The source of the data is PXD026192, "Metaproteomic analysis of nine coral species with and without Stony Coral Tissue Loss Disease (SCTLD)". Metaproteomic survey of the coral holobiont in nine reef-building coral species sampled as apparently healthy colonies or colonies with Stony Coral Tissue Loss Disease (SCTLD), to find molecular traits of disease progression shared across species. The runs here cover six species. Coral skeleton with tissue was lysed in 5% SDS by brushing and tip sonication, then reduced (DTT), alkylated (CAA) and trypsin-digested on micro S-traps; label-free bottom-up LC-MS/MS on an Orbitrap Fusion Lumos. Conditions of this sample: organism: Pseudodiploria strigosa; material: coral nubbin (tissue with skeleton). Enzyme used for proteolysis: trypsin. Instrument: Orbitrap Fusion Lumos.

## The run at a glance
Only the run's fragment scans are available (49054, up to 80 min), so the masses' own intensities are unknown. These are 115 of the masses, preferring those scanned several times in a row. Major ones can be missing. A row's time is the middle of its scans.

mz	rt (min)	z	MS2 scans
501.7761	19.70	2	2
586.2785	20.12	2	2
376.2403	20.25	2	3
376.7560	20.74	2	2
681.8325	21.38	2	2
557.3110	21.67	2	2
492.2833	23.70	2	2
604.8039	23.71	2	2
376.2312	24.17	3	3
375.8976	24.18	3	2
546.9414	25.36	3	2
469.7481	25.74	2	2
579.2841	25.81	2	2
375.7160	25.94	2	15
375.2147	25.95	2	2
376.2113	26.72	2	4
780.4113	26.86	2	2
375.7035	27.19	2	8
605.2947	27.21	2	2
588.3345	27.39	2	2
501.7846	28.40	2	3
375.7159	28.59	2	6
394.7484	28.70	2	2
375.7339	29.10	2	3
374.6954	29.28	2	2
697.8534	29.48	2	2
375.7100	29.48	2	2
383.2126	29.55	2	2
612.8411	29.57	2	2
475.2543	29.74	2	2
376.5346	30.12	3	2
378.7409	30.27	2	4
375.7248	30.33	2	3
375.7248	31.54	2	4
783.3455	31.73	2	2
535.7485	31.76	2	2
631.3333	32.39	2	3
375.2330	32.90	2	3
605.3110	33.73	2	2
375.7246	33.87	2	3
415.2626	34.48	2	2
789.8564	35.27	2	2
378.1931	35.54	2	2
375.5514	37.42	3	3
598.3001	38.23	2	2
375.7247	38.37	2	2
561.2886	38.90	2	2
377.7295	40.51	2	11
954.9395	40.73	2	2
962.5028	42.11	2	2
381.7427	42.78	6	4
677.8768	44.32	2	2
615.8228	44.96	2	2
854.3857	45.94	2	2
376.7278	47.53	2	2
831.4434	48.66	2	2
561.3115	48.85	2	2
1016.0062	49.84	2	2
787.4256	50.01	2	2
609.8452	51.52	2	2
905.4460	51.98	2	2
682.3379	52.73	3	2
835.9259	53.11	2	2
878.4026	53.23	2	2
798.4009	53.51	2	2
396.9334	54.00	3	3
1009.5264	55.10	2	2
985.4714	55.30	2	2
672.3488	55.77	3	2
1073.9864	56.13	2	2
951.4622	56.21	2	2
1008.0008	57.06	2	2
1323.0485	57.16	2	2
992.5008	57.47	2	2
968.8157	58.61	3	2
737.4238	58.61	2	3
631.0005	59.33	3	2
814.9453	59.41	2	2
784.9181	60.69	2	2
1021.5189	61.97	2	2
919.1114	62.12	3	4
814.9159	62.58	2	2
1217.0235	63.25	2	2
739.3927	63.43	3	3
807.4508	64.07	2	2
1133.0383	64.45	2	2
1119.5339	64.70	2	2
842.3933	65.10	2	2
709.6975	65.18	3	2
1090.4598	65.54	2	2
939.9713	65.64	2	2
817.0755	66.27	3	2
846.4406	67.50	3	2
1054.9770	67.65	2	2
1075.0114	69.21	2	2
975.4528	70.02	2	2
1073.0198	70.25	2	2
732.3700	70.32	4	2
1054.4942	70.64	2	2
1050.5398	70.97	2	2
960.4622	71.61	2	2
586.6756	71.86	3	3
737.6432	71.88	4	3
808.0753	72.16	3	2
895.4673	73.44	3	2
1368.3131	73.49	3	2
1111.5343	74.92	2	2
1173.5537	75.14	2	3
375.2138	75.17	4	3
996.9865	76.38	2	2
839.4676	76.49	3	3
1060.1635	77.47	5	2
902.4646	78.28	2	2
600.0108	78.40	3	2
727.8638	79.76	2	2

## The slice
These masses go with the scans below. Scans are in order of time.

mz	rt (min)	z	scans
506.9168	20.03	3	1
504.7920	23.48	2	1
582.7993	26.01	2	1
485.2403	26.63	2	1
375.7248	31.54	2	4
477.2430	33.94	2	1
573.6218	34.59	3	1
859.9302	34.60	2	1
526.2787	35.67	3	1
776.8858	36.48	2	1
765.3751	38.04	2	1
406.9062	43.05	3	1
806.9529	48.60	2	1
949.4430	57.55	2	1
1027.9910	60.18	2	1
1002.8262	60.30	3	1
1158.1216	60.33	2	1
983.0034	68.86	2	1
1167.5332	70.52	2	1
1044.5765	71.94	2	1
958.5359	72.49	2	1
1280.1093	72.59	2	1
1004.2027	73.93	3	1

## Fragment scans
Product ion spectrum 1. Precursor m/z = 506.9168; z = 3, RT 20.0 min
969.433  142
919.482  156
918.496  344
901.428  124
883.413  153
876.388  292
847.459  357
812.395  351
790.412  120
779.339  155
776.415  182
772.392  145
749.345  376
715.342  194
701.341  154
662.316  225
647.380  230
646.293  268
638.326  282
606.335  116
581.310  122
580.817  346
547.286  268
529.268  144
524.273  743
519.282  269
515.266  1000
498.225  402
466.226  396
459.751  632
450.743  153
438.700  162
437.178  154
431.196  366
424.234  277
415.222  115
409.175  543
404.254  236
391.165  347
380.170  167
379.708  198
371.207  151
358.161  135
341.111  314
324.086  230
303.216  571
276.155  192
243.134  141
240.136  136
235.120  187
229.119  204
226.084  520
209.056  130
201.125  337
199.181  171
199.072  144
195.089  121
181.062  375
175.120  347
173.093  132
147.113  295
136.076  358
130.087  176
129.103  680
Peak identities: y9-H2O^2 at 515.27, y9^2 at 524.27, y1-H2O at 129.10, y8^2 at 459.75, b2-H2O at 226.08, y7 at 847.46, y10^2 at 580.82, y8 at 918.50, b3-H2O at 341.11, y1 at 147.11, y11^2 at 638.33, y7^2 at 424.23, y4 at 519.28, y3 at 404.25, y5 at 647.38, y6-H2O^2 at 379.71, y2 at 276.16, y6 at 776.42, y1-NH3 at 130.09, y8-H2O^2 at 450.74, int(DLE) at 358.16, y7-H2O^2 at 415.22
Ranking:
#1 ENDLEAAQ[Deamidated]KDKEK	firm

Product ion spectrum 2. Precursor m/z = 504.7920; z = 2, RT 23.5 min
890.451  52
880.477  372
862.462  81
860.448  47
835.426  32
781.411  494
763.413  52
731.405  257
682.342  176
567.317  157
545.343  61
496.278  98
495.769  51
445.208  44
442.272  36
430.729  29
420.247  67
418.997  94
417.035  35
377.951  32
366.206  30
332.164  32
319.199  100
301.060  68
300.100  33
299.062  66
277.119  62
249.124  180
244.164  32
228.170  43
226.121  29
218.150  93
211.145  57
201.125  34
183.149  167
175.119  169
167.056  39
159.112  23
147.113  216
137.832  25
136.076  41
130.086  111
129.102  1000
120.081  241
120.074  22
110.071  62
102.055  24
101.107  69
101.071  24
Peak identities: y1-H2O at 129.10, y7 at 781.41, y8 at 880.48, Imm-F at 120.08, y1 at 147.11, int(FT) at 249.12, y6 at 682.34, y5 at 567.32, y1-NH3 at 130.09, y3 at 319.20, p-NH3^2 at 496.28, y2 at 218.15, b8 at 862.46, a1 at 101.11, y4 at 420.25, b2-NH3 at 211.15, b2 at 228.17, b4 at 442.27, y2-NH3 at 201.13
Ranking:
#1 KVVDFTTAK	firm

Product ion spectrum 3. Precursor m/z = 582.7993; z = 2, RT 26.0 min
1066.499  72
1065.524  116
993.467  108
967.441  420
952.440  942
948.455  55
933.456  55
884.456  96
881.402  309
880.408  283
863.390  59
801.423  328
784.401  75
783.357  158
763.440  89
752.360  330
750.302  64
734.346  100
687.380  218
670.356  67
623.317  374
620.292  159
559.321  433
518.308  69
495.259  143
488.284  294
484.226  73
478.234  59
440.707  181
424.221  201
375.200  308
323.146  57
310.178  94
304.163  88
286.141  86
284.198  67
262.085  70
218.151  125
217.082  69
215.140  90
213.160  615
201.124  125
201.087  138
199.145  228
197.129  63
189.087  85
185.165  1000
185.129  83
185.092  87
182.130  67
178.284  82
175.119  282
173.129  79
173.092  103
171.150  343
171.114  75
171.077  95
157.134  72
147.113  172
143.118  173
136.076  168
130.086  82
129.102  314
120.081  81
Peak identities: a2 at 185.17, y9 at 952.44, b2 at 213.16, y6 at 623.32, y7 at 752.36, y1-H2O at 129.10, y8 at 881.40, y3 at 424.22, y1 at 147.11, Imm-Y at 136.08, y4 at 495.26, int(AQ[Deamidated]) at 201.09, y10 at 1065.52, int(AQ[Deamidated]-CO) at 173.09, y7-H2O at 734.35, y2 at 310.18, int(LA) at 185.13, y1-NH3 at 130.09, int(LA-CO) at 157.13, b3 at 284.20, y4-NH3 at 478.23, y8-H2O at 863.39
Ranking:
#1 VLAQ[Deamidated]EGAANYK	firm

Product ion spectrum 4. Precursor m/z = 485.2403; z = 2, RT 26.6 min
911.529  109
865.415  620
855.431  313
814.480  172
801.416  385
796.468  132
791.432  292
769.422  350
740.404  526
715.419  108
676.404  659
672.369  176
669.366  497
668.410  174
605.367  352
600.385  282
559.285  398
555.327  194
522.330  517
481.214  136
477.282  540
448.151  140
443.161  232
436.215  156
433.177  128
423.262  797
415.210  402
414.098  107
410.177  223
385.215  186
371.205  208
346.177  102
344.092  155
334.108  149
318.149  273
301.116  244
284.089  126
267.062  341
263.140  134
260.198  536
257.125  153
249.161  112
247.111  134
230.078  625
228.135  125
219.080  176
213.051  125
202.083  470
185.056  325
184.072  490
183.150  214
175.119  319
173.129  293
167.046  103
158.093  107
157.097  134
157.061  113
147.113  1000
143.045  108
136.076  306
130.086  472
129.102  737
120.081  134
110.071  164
Peak identities: y1 at 147.11, y3 at 423.26, y1-H2O at 129.10, y6-CH4SO at 676.40, b2 at 230.08, y2 at 260.20, y6 at 740.40, y4 at 522.33, y5 at 669.37, y1-NH3 at 130.09, a2 at 202.08, y5-CH4SO at 605.37, y7 at 855.43, Imm-Y at 136.08, y7-CH4SO at 791.43, int(AM[Oxidation]V) at 318.15, b3 at 301.12, int(M[Oxidation]VY) at 410.18, int(DAM[Oxidation]) at 334.11, b4 at 448.15, int(AM[Oxidation]VY) at 481.21, int(DAM[Oxidation]V) at 433.18, b3-NH3 at 284.09, b2-NH3 at 213.05
Ranking:
#1 NDAM[Oxidation]VYLK	firm

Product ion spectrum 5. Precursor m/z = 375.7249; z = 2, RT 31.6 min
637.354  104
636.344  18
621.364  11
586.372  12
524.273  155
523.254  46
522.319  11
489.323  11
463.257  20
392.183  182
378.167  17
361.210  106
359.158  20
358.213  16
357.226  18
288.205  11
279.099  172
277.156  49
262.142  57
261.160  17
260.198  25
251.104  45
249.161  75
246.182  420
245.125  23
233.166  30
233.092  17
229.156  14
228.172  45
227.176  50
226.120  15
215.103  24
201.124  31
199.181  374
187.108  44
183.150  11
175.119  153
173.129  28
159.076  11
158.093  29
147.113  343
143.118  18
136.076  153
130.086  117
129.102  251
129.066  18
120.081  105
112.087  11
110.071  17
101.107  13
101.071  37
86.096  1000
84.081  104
Peak identities: none
Ranking: no confident match

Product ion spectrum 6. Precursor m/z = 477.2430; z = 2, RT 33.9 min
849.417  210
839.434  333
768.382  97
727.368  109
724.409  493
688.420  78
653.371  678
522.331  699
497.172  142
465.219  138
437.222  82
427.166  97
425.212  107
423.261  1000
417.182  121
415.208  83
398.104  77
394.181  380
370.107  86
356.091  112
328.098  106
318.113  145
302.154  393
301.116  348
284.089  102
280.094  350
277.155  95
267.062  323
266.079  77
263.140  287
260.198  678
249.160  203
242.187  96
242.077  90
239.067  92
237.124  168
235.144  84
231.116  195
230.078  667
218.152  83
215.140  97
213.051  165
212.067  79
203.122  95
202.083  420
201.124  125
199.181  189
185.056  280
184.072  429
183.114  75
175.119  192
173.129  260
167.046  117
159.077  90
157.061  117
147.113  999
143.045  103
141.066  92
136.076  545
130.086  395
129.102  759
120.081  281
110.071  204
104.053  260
Relative to scan 4, the neutral mass is about 15.99 Da lighter. Shared peaks include scan 4's b2, b3, y1, y2, y3 and y4. Moved by the same mass: that scan's y5 to 653.37, y6 to 724.41, y7 to 839.43.
Peak identities: y3 at 423.26, y1 at 147.11, y1-H2O at 129.10, y4 at 522.33, y2 at 260.20, y5 at 653.37, b2 at 230.08, Imm-Y at 136.08, y6 at 724.41, a2 at 202.08, y1-NH3 at 130.09, int(AMV) at 302.15, int(MVY) at 394.18, b3 at 301.12, y7 at 839.43, int(VY) at 263.14, Imm-M at 104.05, int(YL-CO) at 249.16, int(MV) at 231.12, b2-NH3 at 213.05, int(DAM) at 318.11, int(AMVY) at 465.22, int(DAMV) at 417.18, b3-NH3 at 284.09, y2-H2O at 242.19, int(YL) at 277.16, int(MV-CO) at 203.12, int(VY-CO) at 235.14, b2-H2O at 212.07
Ranking:
#1 NDAMVYLK	firm

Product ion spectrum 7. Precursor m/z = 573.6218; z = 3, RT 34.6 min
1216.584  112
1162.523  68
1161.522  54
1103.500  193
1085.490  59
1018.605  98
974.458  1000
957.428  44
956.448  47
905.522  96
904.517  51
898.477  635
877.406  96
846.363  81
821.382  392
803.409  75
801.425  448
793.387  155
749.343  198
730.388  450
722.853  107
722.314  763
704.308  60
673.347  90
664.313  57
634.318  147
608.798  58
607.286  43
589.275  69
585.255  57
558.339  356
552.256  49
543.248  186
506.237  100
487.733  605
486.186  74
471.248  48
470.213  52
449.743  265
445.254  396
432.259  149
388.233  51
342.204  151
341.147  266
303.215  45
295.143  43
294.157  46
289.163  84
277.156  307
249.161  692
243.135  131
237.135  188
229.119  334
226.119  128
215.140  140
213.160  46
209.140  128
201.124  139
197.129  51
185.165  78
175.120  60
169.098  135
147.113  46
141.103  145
Peak identities: b7 at 722.31, y10 at 898.48, y8 at 730.39, y9 at 801.43, y5 at 445.25, b8 at 821.38, y6 at 558.34, int(DI) at 229.12, int(PAGD) at 341.15, y10^2 at 449.74, b2 at 237.14, a8 at 793.39, int(PA-CO) at 141.10, int(DI-CO) at 201.12, int(PA) at 169.10, a2 at 209.14, int(PAG) at 226.12, b5 at 506.24, y3 at 289.16, b6-H2O at 589.28, b12 M+1 at 1162.52, y1 at 175.12, b7-H2O at 704.31, b12 at 1161.52, y4 at 388.23, int(VP) at 197.13, b3 at 294.16, b6-H2O^2 at 295.14, b6 at 607.29
Ranking:
#1 HVGPDTDVPAGDIGVGGR	firm

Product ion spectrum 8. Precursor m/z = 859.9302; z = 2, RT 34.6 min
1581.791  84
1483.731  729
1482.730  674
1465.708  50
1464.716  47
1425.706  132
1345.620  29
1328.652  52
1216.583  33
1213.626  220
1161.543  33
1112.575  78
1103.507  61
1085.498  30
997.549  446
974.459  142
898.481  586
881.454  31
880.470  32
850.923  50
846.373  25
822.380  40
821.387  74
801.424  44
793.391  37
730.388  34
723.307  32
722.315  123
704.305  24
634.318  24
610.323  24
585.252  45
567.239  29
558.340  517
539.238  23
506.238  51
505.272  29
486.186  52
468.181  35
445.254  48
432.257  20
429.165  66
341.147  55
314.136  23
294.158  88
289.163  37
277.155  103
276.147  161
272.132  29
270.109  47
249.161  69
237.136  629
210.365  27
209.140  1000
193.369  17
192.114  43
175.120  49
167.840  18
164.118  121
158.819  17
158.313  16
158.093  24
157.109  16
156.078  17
The same neutral mass as scan 7, at another charge and at about the same time. The peaks in common include scan 7's b8, y1, y3, y5, y6, y8, y9 and y10.
Peak identities: a2 at 209.14, y16 M+1 at 1483.73, y16 at 1482.73, b2 at 237.14, y10 at 898.48, y6 at 558.34, y11 at 997.55, y13 at 1213.63, b3-H2O at 276.15, y15 at 1425.71, b7 at 722.32, b3 at 294.16, y17 at 1581.79, y12 at 1112.58, b8 at 821.39, int(PDTD) at 429.17, int(PAGD) at 341.15, y14 at 1328.65, b5 at 506.24, y16-NH3 at 1465.71, p-H2O^2 at 850.92, y1 at 175.12, y5 at 445.25, y16-H2O at 1464.72, int(GPD) at 270.11, y9 at 801.42, a8 at 793.39, y3 at 289.16, y8 at 730.39, y10-H2O at 880.47, y10-NH3 at 881.45, b7-H2O at 704.31, y1-NH3 at 158.09, int(PDT) at 314.14, y1-H2O at 157.11
Ranking:
#1 HVGPDTDVPAGDIGVGGR	firm

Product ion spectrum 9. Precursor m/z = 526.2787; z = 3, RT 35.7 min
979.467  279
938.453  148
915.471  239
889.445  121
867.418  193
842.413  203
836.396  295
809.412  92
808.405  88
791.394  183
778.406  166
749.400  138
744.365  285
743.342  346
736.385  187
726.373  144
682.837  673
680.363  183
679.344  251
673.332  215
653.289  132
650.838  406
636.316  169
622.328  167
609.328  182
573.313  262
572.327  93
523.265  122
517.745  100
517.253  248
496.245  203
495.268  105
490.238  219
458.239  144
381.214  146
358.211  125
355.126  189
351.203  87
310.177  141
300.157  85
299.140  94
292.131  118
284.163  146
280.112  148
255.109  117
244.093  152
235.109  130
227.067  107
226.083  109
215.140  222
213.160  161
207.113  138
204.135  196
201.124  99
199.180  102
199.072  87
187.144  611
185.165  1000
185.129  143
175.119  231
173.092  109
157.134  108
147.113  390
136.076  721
Peak identities: a2 at 185.17, y14^2 at 682.84, y14-CH4SO^2 at 650.84, y1 at 147.11, y7 at 743.34, y9 at 979.47, y7-CH4SO at 679.34, y9-CH4SO at 915.47, y9^2 at 490.24, y8 at 842.41, y2 at 204.14, y8-CH4SO at 778.41, b2 at 213.16, y9-CH4SO^2 at 458.24, int(SFG) at 292.13, y3 at 351.20
Ranking:
#1 VIGASGIHVGTM[Oxidation]SFGK	good

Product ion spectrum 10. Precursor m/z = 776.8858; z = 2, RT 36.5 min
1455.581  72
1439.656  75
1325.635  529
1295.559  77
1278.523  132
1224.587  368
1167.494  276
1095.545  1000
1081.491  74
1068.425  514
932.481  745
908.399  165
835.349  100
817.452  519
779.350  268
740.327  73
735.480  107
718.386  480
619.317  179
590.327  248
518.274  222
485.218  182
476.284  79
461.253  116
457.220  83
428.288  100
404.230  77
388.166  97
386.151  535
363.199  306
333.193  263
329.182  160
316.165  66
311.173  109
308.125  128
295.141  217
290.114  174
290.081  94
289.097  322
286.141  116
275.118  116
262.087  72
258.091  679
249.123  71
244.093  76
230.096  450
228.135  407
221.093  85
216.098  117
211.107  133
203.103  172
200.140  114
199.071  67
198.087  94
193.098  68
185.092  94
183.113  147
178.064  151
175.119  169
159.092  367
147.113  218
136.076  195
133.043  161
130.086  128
Peak identities: y9 at 1095.55, y8 at 932.48, y11 at 1325.64, y7 at 817.45, y6 at 718.39, b2 at 228.14, y10 at 1224.59, y3 at 363.20, y5 at 590.33, Imm-Y at 136.08, y1 at 175.12, b3 at 329.18, b2-NH3 at 211.11, int(NT) at 216.10, a2 at 200.14, b3-H2O at 311.17, int(NT-H2O) at 198.09, y4 at 476.28
Ranking:
#1 LNTEYDVQNITSR	firm

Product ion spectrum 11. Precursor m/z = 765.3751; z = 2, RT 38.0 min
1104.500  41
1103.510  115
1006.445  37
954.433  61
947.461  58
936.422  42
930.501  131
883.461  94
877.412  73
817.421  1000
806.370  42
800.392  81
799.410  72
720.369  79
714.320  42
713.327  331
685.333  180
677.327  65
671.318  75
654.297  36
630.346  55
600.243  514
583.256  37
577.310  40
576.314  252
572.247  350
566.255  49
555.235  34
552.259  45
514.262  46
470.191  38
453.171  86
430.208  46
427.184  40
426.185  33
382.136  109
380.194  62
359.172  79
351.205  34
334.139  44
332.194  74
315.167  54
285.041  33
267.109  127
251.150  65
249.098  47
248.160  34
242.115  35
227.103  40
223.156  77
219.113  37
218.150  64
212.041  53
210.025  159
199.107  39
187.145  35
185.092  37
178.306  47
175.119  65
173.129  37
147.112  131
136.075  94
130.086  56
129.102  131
Peak identities: y8 at 817.42, b5 at 600.24, a5 at 572.25, b6 at 713.33, y5 at 576.31, a6 at 685.33, y9 at 930.50, y1 at 147.11, y1-H2O at 129.10, int(Q[Deamidated]H) at 267.11, int(DQ[Deamidated]H) at 382.14, int(ADQ[Deamidated]H) at 453.17, y8-NH3 at 800.39, int(PFN) at 359.17, y7 at 720.37, int(HI-CO) at 223.16, y3 at 332.19, y8-H2O at 799.41, int(HI) at 251.15, y2 at 218.15, int(Q[Deamidated]HI) at 380.19, b9 at 954.43, y1-NH3 at 130.09, y3-NH3 at 315.17, int(PFNA) at 430.21, b3 at 334.14, b9-H2O at 936.42, b2 at 219.11, int(SP) at 185.09, int(PGS) at 242.12
Ranking:
#1 FADQ[Deamidated]HIPGSPFNAK	firm

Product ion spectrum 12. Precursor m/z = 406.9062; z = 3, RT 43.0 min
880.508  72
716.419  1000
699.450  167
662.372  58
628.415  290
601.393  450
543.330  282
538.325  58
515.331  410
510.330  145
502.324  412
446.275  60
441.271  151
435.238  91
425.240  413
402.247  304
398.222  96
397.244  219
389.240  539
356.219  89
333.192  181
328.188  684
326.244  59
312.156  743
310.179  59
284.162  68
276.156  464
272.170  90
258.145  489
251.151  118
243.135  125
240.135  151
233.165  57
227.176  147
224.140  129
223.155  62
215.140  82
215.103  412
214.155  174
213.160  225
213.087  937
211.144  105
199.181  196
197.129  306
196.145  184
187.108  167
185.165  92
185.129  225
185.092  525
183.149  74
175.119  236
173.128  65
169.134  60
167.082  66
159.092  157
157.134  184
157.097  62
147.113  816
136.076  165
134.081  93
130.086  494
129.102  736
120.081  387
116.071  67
Peak identities: y1 at 147.11, y1-H2O at 129.10, y1-NH3 at 130.09, y4 at 543.33, y6^2 at 397.24, y2 at 333.19, a2 at 214.16, Imm-W at 159.09, b2-H2O at 224.14, y4^2 at 272.17, y7 at 880.51, y3 at 446.28
Ranking:
#1 QLPSIHPLWK	firm

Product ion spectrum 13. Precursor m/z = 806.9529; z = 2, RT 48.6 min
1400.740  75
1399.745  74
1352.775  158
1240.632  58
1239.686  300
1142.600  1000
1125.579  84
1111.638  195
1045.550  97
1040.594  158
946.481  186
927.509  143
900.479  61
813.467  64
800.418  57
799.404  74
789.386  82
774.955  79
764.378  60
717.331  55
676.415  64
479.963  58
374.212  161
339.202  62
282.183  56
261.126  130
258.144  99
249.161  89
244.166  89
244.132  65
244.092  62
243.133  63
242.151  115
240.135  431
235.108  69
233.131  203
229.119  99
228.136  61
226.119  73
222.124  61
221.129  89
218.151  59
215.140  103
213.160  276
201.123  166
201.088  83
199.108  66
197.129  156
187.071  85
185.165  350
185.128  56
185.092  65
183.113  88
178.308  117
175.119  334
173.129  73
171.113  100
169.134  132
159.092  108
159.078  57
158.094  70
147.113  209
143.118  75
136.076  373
Peak identities: y1 at 175.12, y10 at 1239.69, a2 at 233.13, y9 at 1111.64, b3 at 374.21, y8 at 1040.59, y11 at 1352.78, b2-CH4SO at 197.13, y7 at 927.51, b2 at 261.13, p-CH4SO^2 at 774.96, y1-NH3 at 158.09, y6 at 813.47, y5 at 676.42, b7 at 800.42
Ranking:
#1 M[Oxidation]LIQALNHQLFIR	firm

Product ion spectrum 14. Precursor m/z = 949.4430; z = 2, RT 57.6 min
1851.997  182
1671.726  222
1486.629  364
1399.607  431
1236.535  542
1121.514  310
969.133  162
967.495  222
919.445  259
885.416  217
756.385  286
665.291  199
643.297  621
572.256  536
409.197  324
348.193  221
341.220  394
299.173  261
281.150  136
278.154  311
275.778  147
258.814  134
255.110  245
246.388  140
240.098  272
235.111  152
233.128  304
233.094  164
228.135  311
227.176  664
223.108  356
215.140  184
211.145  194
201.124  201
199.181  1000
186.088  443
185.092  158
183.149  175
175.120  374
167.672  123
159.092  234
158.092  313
Peak identities: a2 at 199.18, b2 at 227.18, y10 at 1236.54, y11 at 1399.61, b3 at 341.22, y12 at 1486.63, y2 at 278.15, y9 at 1121.51, int(INA) at 299.17, y14 at 1671.73, int(YLA) at 348.19
Ranking:
#1 LINASYDADYLAYM[Oxidation]MK	good

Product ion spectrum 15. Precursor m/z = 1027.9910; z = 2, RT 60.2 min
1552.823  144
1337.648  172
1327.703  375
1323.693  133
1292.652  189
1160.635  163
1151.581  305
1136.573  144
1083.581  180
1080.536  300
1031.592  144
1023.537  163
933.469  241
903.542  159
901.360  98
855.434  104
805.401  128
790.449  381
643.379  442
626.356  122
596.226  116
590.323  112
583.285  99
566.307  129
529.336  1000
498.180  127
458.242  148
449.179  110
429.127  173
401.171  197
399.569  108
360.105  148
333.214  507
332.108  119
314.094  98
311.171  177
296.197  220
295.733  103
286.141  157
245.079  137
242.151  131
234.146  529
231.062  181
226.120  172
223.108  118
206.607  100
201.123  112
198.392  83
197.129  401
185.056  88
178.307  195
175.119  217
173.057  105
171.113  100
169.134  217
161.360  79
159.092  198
Peak identities: y5 at 529.34, y2 at 234.15, y3 at 333.21, y6 at 643.38, y7 at 790.45, int(PVV) at 296.20, b4 at 401.17, int(NPV) at 311.17, y10 at 1160.64, y8 at 903.54, b3 at 286.14, int(FNPV) at 458.24, int(DDE) at 360.11, y9 at 1031.59, y11 at 1323.69, b5-H2O at 498.18, y6-NH3 at 626.36, int(DES) at 332.11, b2 at 173.06
Ranking:
#1 DGIDDESYEQIFNPVVSK	good

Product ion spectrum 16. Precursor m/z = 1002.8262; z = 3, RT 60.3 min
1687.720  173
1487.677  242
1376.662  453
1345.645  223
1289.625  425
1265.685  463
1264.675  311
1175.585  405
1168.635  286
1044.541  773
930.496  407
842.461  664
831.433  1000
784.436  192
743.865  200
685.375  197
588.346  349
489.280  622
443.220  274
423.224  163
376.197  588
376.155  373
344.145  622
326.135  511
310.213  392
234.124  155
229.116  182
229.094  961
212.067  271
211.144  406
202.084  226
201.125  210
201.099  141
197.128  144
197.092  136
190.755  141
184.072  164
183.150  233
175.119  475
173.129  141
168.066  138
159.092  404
Peak identities: y7 at 831.43, y9 at 1044.54, y4 at 489.28, y3 at 376.20, y1 at 175.12, y12 at 1376.66, y11 at 1289.63, y8 at 930.50, int(PL) at 211.14, y10 at 1175.59, Imm-W at 159.09, int(PLV) at 310.21, y5 at 588.35, b2-H2O at 212.07, int(PL-CO) at 183.15, a2 at 202.08, int(IS) at 201.13, y13-H2O^2 at 743.87, int(IS-CO) at 173.13
Ranking:
#1 DNFPLVVWQTGSGTQSNMNVNEVISNR	good

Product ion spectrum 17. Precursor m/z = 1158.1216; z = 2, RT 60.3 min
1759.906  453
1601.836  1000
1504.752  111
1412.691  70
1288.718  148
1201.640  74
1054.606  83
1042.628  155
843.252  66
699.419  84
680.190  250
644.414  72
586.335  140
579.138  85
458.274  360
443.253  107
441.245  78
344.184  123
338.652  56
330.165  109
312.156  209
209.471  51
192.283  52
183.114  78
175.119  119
Peak identities: y14 at 1601.84, y16 at 1759.91, y4 at 458.27, b3-H2O at 312.16, y11 at 1288.72, y5 at 586.34, int(TEL) at 344.18, y1 at 175.12, b3 at 330.17, b4 at 443.25, y6 at 699.42, y9 at 1054.61, y4-NH3 at 441.25, b2-H2O at 183.11
Ranking:
#1 VTELLGTPSESFLNQLQPSVR	firm

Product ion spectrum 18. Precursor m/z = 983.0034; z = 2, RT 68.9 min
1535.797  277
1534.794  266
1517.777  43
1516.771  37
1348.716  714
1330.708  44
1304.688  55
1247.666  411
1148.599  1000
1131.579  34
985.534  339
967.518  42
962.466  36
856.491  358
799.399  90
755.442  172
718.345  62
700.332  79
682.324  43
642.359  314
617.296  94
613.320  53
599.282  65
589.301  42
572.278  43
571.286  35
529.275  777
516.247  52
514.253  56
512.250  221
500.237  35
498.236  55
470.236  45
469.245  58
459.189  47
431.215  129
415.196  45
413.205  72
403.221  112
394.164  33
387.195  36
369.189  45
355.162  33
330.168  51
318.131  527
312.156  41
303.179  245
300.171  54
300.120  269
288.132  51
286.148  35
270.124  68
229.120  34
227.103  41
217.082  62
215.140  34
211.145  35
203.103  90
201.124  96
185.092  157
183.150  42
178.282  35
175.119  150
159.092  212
Peak identities: none
Ranking: no peptide assigned

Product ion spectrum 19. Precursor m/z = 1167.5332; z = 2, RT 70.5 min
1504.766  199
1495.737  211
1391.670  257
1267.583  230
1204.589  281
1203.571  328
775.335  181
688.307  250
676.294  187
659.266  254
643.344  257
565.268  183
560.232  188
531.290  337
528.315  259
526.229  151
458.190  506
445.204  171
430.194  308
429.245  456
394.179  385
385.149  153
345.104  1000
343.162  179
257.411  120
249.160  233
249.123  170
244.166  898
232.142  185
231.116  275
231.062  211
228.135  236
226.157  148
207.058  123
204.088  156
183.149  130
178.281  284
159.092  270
Peak identities: b3 at 345.10, y2 at 244.17, b4 at 458.19, y4 at 429.25, a4 at 430.19, Imm-W at 159.09, y5 at 528.32, y6 at 643.34, y11 at 1267.58, b2 at 231.06, int(DNL) at 343.16, y2-H2O at 226.16
Ranking:
#1 DDNLYAFDLSGFWM[Oxidation]DVGQPK	good

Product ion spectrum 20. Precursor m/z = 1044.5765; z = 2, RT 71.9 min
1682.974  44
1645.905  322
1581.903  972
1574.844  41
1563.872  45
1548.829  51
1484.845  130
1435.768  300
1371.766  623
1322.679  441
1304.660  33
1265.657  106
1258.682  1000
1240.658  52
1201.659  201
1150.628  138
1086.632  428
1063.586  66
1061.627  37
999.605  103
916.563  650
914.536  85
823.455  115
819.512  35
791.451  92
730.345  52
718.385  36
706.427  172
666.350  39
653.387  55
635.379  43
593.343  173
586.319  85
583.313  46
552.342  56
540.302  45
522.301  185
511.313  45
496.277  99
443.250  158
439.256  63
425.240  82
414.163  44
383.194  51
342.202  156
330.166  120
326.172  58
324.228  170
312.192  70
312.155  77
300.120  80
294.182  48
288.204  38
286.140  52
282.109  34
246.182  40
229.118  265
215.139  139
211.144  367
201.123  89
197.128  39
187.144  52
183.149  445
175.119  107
Peak identities: y8 at 916.56, b2 at 229.12, y4 at 522.30, y5 at 593.34, y6 at 706.43, b3 at 342.20, y1 at 175.12, a2 at 201.12, b15-H2O at 1548.83, y2 at 288.20, y7 at 819.51
Ranking:
#1 IDLSPILSDSMPILASFLR	good

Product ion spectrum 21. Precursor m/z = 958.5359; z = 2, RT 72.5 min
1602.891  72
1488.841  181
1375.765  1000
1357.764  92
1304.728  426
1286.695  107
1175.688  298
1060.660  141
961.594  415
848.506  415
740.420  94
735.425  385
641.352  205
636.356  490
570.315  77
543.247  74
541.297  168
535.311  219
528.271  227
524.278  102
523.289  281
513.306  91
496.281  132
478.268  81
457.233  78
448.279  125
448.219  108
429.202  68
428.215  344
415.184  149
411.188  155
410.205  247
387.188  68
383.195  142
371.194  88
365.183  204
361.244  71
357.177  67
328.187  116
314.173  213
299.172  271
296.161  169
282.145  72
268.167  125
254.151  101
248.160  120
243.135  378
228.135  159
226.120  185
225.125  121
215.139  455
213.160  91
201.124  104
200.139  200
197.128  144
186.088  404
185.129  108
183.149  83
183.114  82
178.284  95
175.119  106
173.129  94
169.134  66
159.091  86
Peak identities: y13 at 1375.77, y6 at 636.36, a2 at 215.14, y12 at 1304.73, y8 at 848.51, y9 at 961.59, int(AN) at 186.09, y7 at 735.43, b2 at 243.14, b4 at 428.22, y11 at 1175.69, b5-H2O at 523.29, int(LAN) at 299.17, b4-H2O at 410.21, y5 at 535.31, b3 at 314.17, int(NI-CO) at 200.14, y14 at 1488.84, b3-H2O at 296.16, b5 at 541.30, int(NI) at 228.14, b4-NH3 at 411.19, int(AEDV) at 415.18, y10 at 1060.66, y4 at 448.28, b2-H2O at 225.13, y2 at 248.16, int(DVI) at 328.19, int(LA) at 185.13, int(VT) at 201.12, b5-NH3 at 524.28, int(VT-CO) at 173.13, y13-H2O at 1357.76, a5 at 513.31, int(VI) at 213.16, int(VT-H2O) at 183.11, int(EDVI) at 457.23, y15 at 1602.89, y3 at 361.24
Ranking:
#1 ELANIAEDVIIVTSSLTK	firm

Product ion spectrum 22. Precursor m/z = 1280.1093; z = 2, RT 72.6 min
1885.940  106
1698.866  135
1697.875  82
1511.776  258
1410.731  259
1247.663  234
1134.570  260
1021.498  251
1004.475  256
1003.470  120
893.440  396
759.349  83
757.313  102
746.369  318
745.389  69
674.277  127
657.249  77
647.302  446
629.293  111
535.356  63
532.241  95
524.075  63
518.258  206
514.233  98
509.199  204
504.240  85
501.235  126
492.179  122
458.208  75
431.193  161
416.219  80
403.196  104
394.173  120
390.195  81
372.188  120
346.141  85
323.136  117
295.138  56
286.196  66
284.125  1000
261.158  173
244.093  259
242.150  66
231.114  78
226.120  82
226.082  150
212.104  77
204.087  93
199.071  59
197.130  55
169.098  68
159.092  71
Peak identities: int(PAD) at 284.13, y5 at 647.30, y7 at 893.44, y6 at 746.37, b2 at 244.09, y11 at 1410.73, y12 at 1511.78, y8-NH3 at 1004.48, y8 at 1021.50, y10 at 1247.66, y4 at 518.26, b5-H2O at 509.20, y2 at 261.16, int(PADF) at 431.19, b2-H2O at 226.08, b6 at 674.28, y4-NH3 at 501.24, y3-H2O at 372.19, b4-H2O at 394.17, b3-H2O at 323.14, y5-H2O at 629.29, y15 at 1885.94, b7-H2O at 757.31, int(PADFT) at 532.24, y3 at 390.20, b6-NH3 at 657.25, int(NP) at 212.10, Imm-W at 159.09, int(PA) at 169.10, int(LQ) at 242.15
Ranking:
#1 ENPADFTSWTYLLQFVEQENK	firm

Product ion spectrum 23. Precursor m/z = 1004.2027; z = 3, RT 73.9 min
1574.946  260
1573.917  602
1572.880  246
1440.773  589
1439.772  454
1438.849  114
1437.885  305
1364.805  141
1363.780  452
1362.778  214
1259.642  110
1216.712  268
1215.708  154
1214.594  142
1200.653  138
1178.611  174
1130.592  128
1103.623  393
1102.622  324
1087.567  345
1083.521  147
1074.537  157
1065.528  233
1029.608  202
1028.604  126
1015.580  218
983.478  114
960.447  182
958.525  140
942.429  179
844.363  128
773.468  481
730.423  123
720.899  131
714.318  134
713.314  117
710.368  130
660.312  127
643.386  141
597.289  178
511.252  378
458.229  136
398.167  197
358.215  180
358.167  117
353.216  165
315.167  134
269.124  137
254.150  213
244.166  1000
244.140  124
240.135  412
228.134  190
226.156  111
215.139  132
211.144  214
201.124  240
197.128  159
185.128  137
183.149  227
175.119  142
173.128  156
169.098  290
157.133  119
Peak identities: y2 at 244.17, y14 M+1 at 1440.77, y14 at 1439.77, int(PAA) at 240.14, b5-H2O at 511.25, y10 at 1087.57, b4-H2O at 398.17, b9 at 960.45, b9-H2O at 942.43, int(PAAIED) at 597.29, b12-NH3 at 1214.59, y6 at 643.39, y9 at 958.53, y11 at 1200.65, int(SLN) at 315.17, b8-NH3 at 844.36, b6 at 660.31, y7 at 730.42, y2-H2O at 226.16
Ranking:
#1 EGTQLMNSVLASLNLPAAIEDLSGQTIPK	good

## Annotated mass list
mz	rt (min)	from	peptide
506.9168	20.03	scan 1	ENDLEAAQ[Deamidated]KDKEK
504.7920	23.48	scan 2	KVVDFTTAK
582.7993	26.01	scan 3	VLAQ[Deamidated]EGAANYK
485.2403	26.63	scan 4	NDAM[Oxidation]VYLK
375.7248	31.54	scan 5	no label
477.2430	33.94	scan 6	NDAMVYLK
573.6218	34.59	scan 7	HVGPDTDVPAGDIGVGGR
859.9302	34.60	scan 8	HVGPDTDVPAGDIGVGGR
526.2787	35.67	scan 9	VIGASGIHVGTM[Oxidation]SFGK
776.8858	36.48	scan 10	LNTEYDVQNITSR
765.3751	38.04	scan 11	FADQ[Deamidated]HIPGSPFNAK
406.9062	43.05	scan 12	QLPSIHPLWK
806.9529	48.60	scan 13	M[Oxidation]LIQALNHQLFIR
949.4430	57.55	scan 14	LINASYDADYLAYM[Oxidation]MK
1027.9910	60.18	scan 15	DGIDDESYEQIFNPVVSK
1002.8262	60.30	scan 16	DNFPLVVWQTGSGTQSNMNVNEVISNR
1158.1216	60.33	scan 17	VTELLGTPSESFLNQLQPSVR
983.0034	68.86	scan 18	no label
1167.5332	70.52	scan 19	DDNLYAFDLSGFWM[Oxidation]DVGQPK
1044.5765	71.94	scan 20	IDLSPILSDSMPILASFLR
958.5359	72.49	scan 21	ELANIAEDVIIVTSSLTK
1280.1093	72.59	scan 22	ENPADFTSWTYLLQFVEQENK
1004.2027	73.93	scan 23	EGTQLMNSVLASLNLPAAIEDLSGQTIPK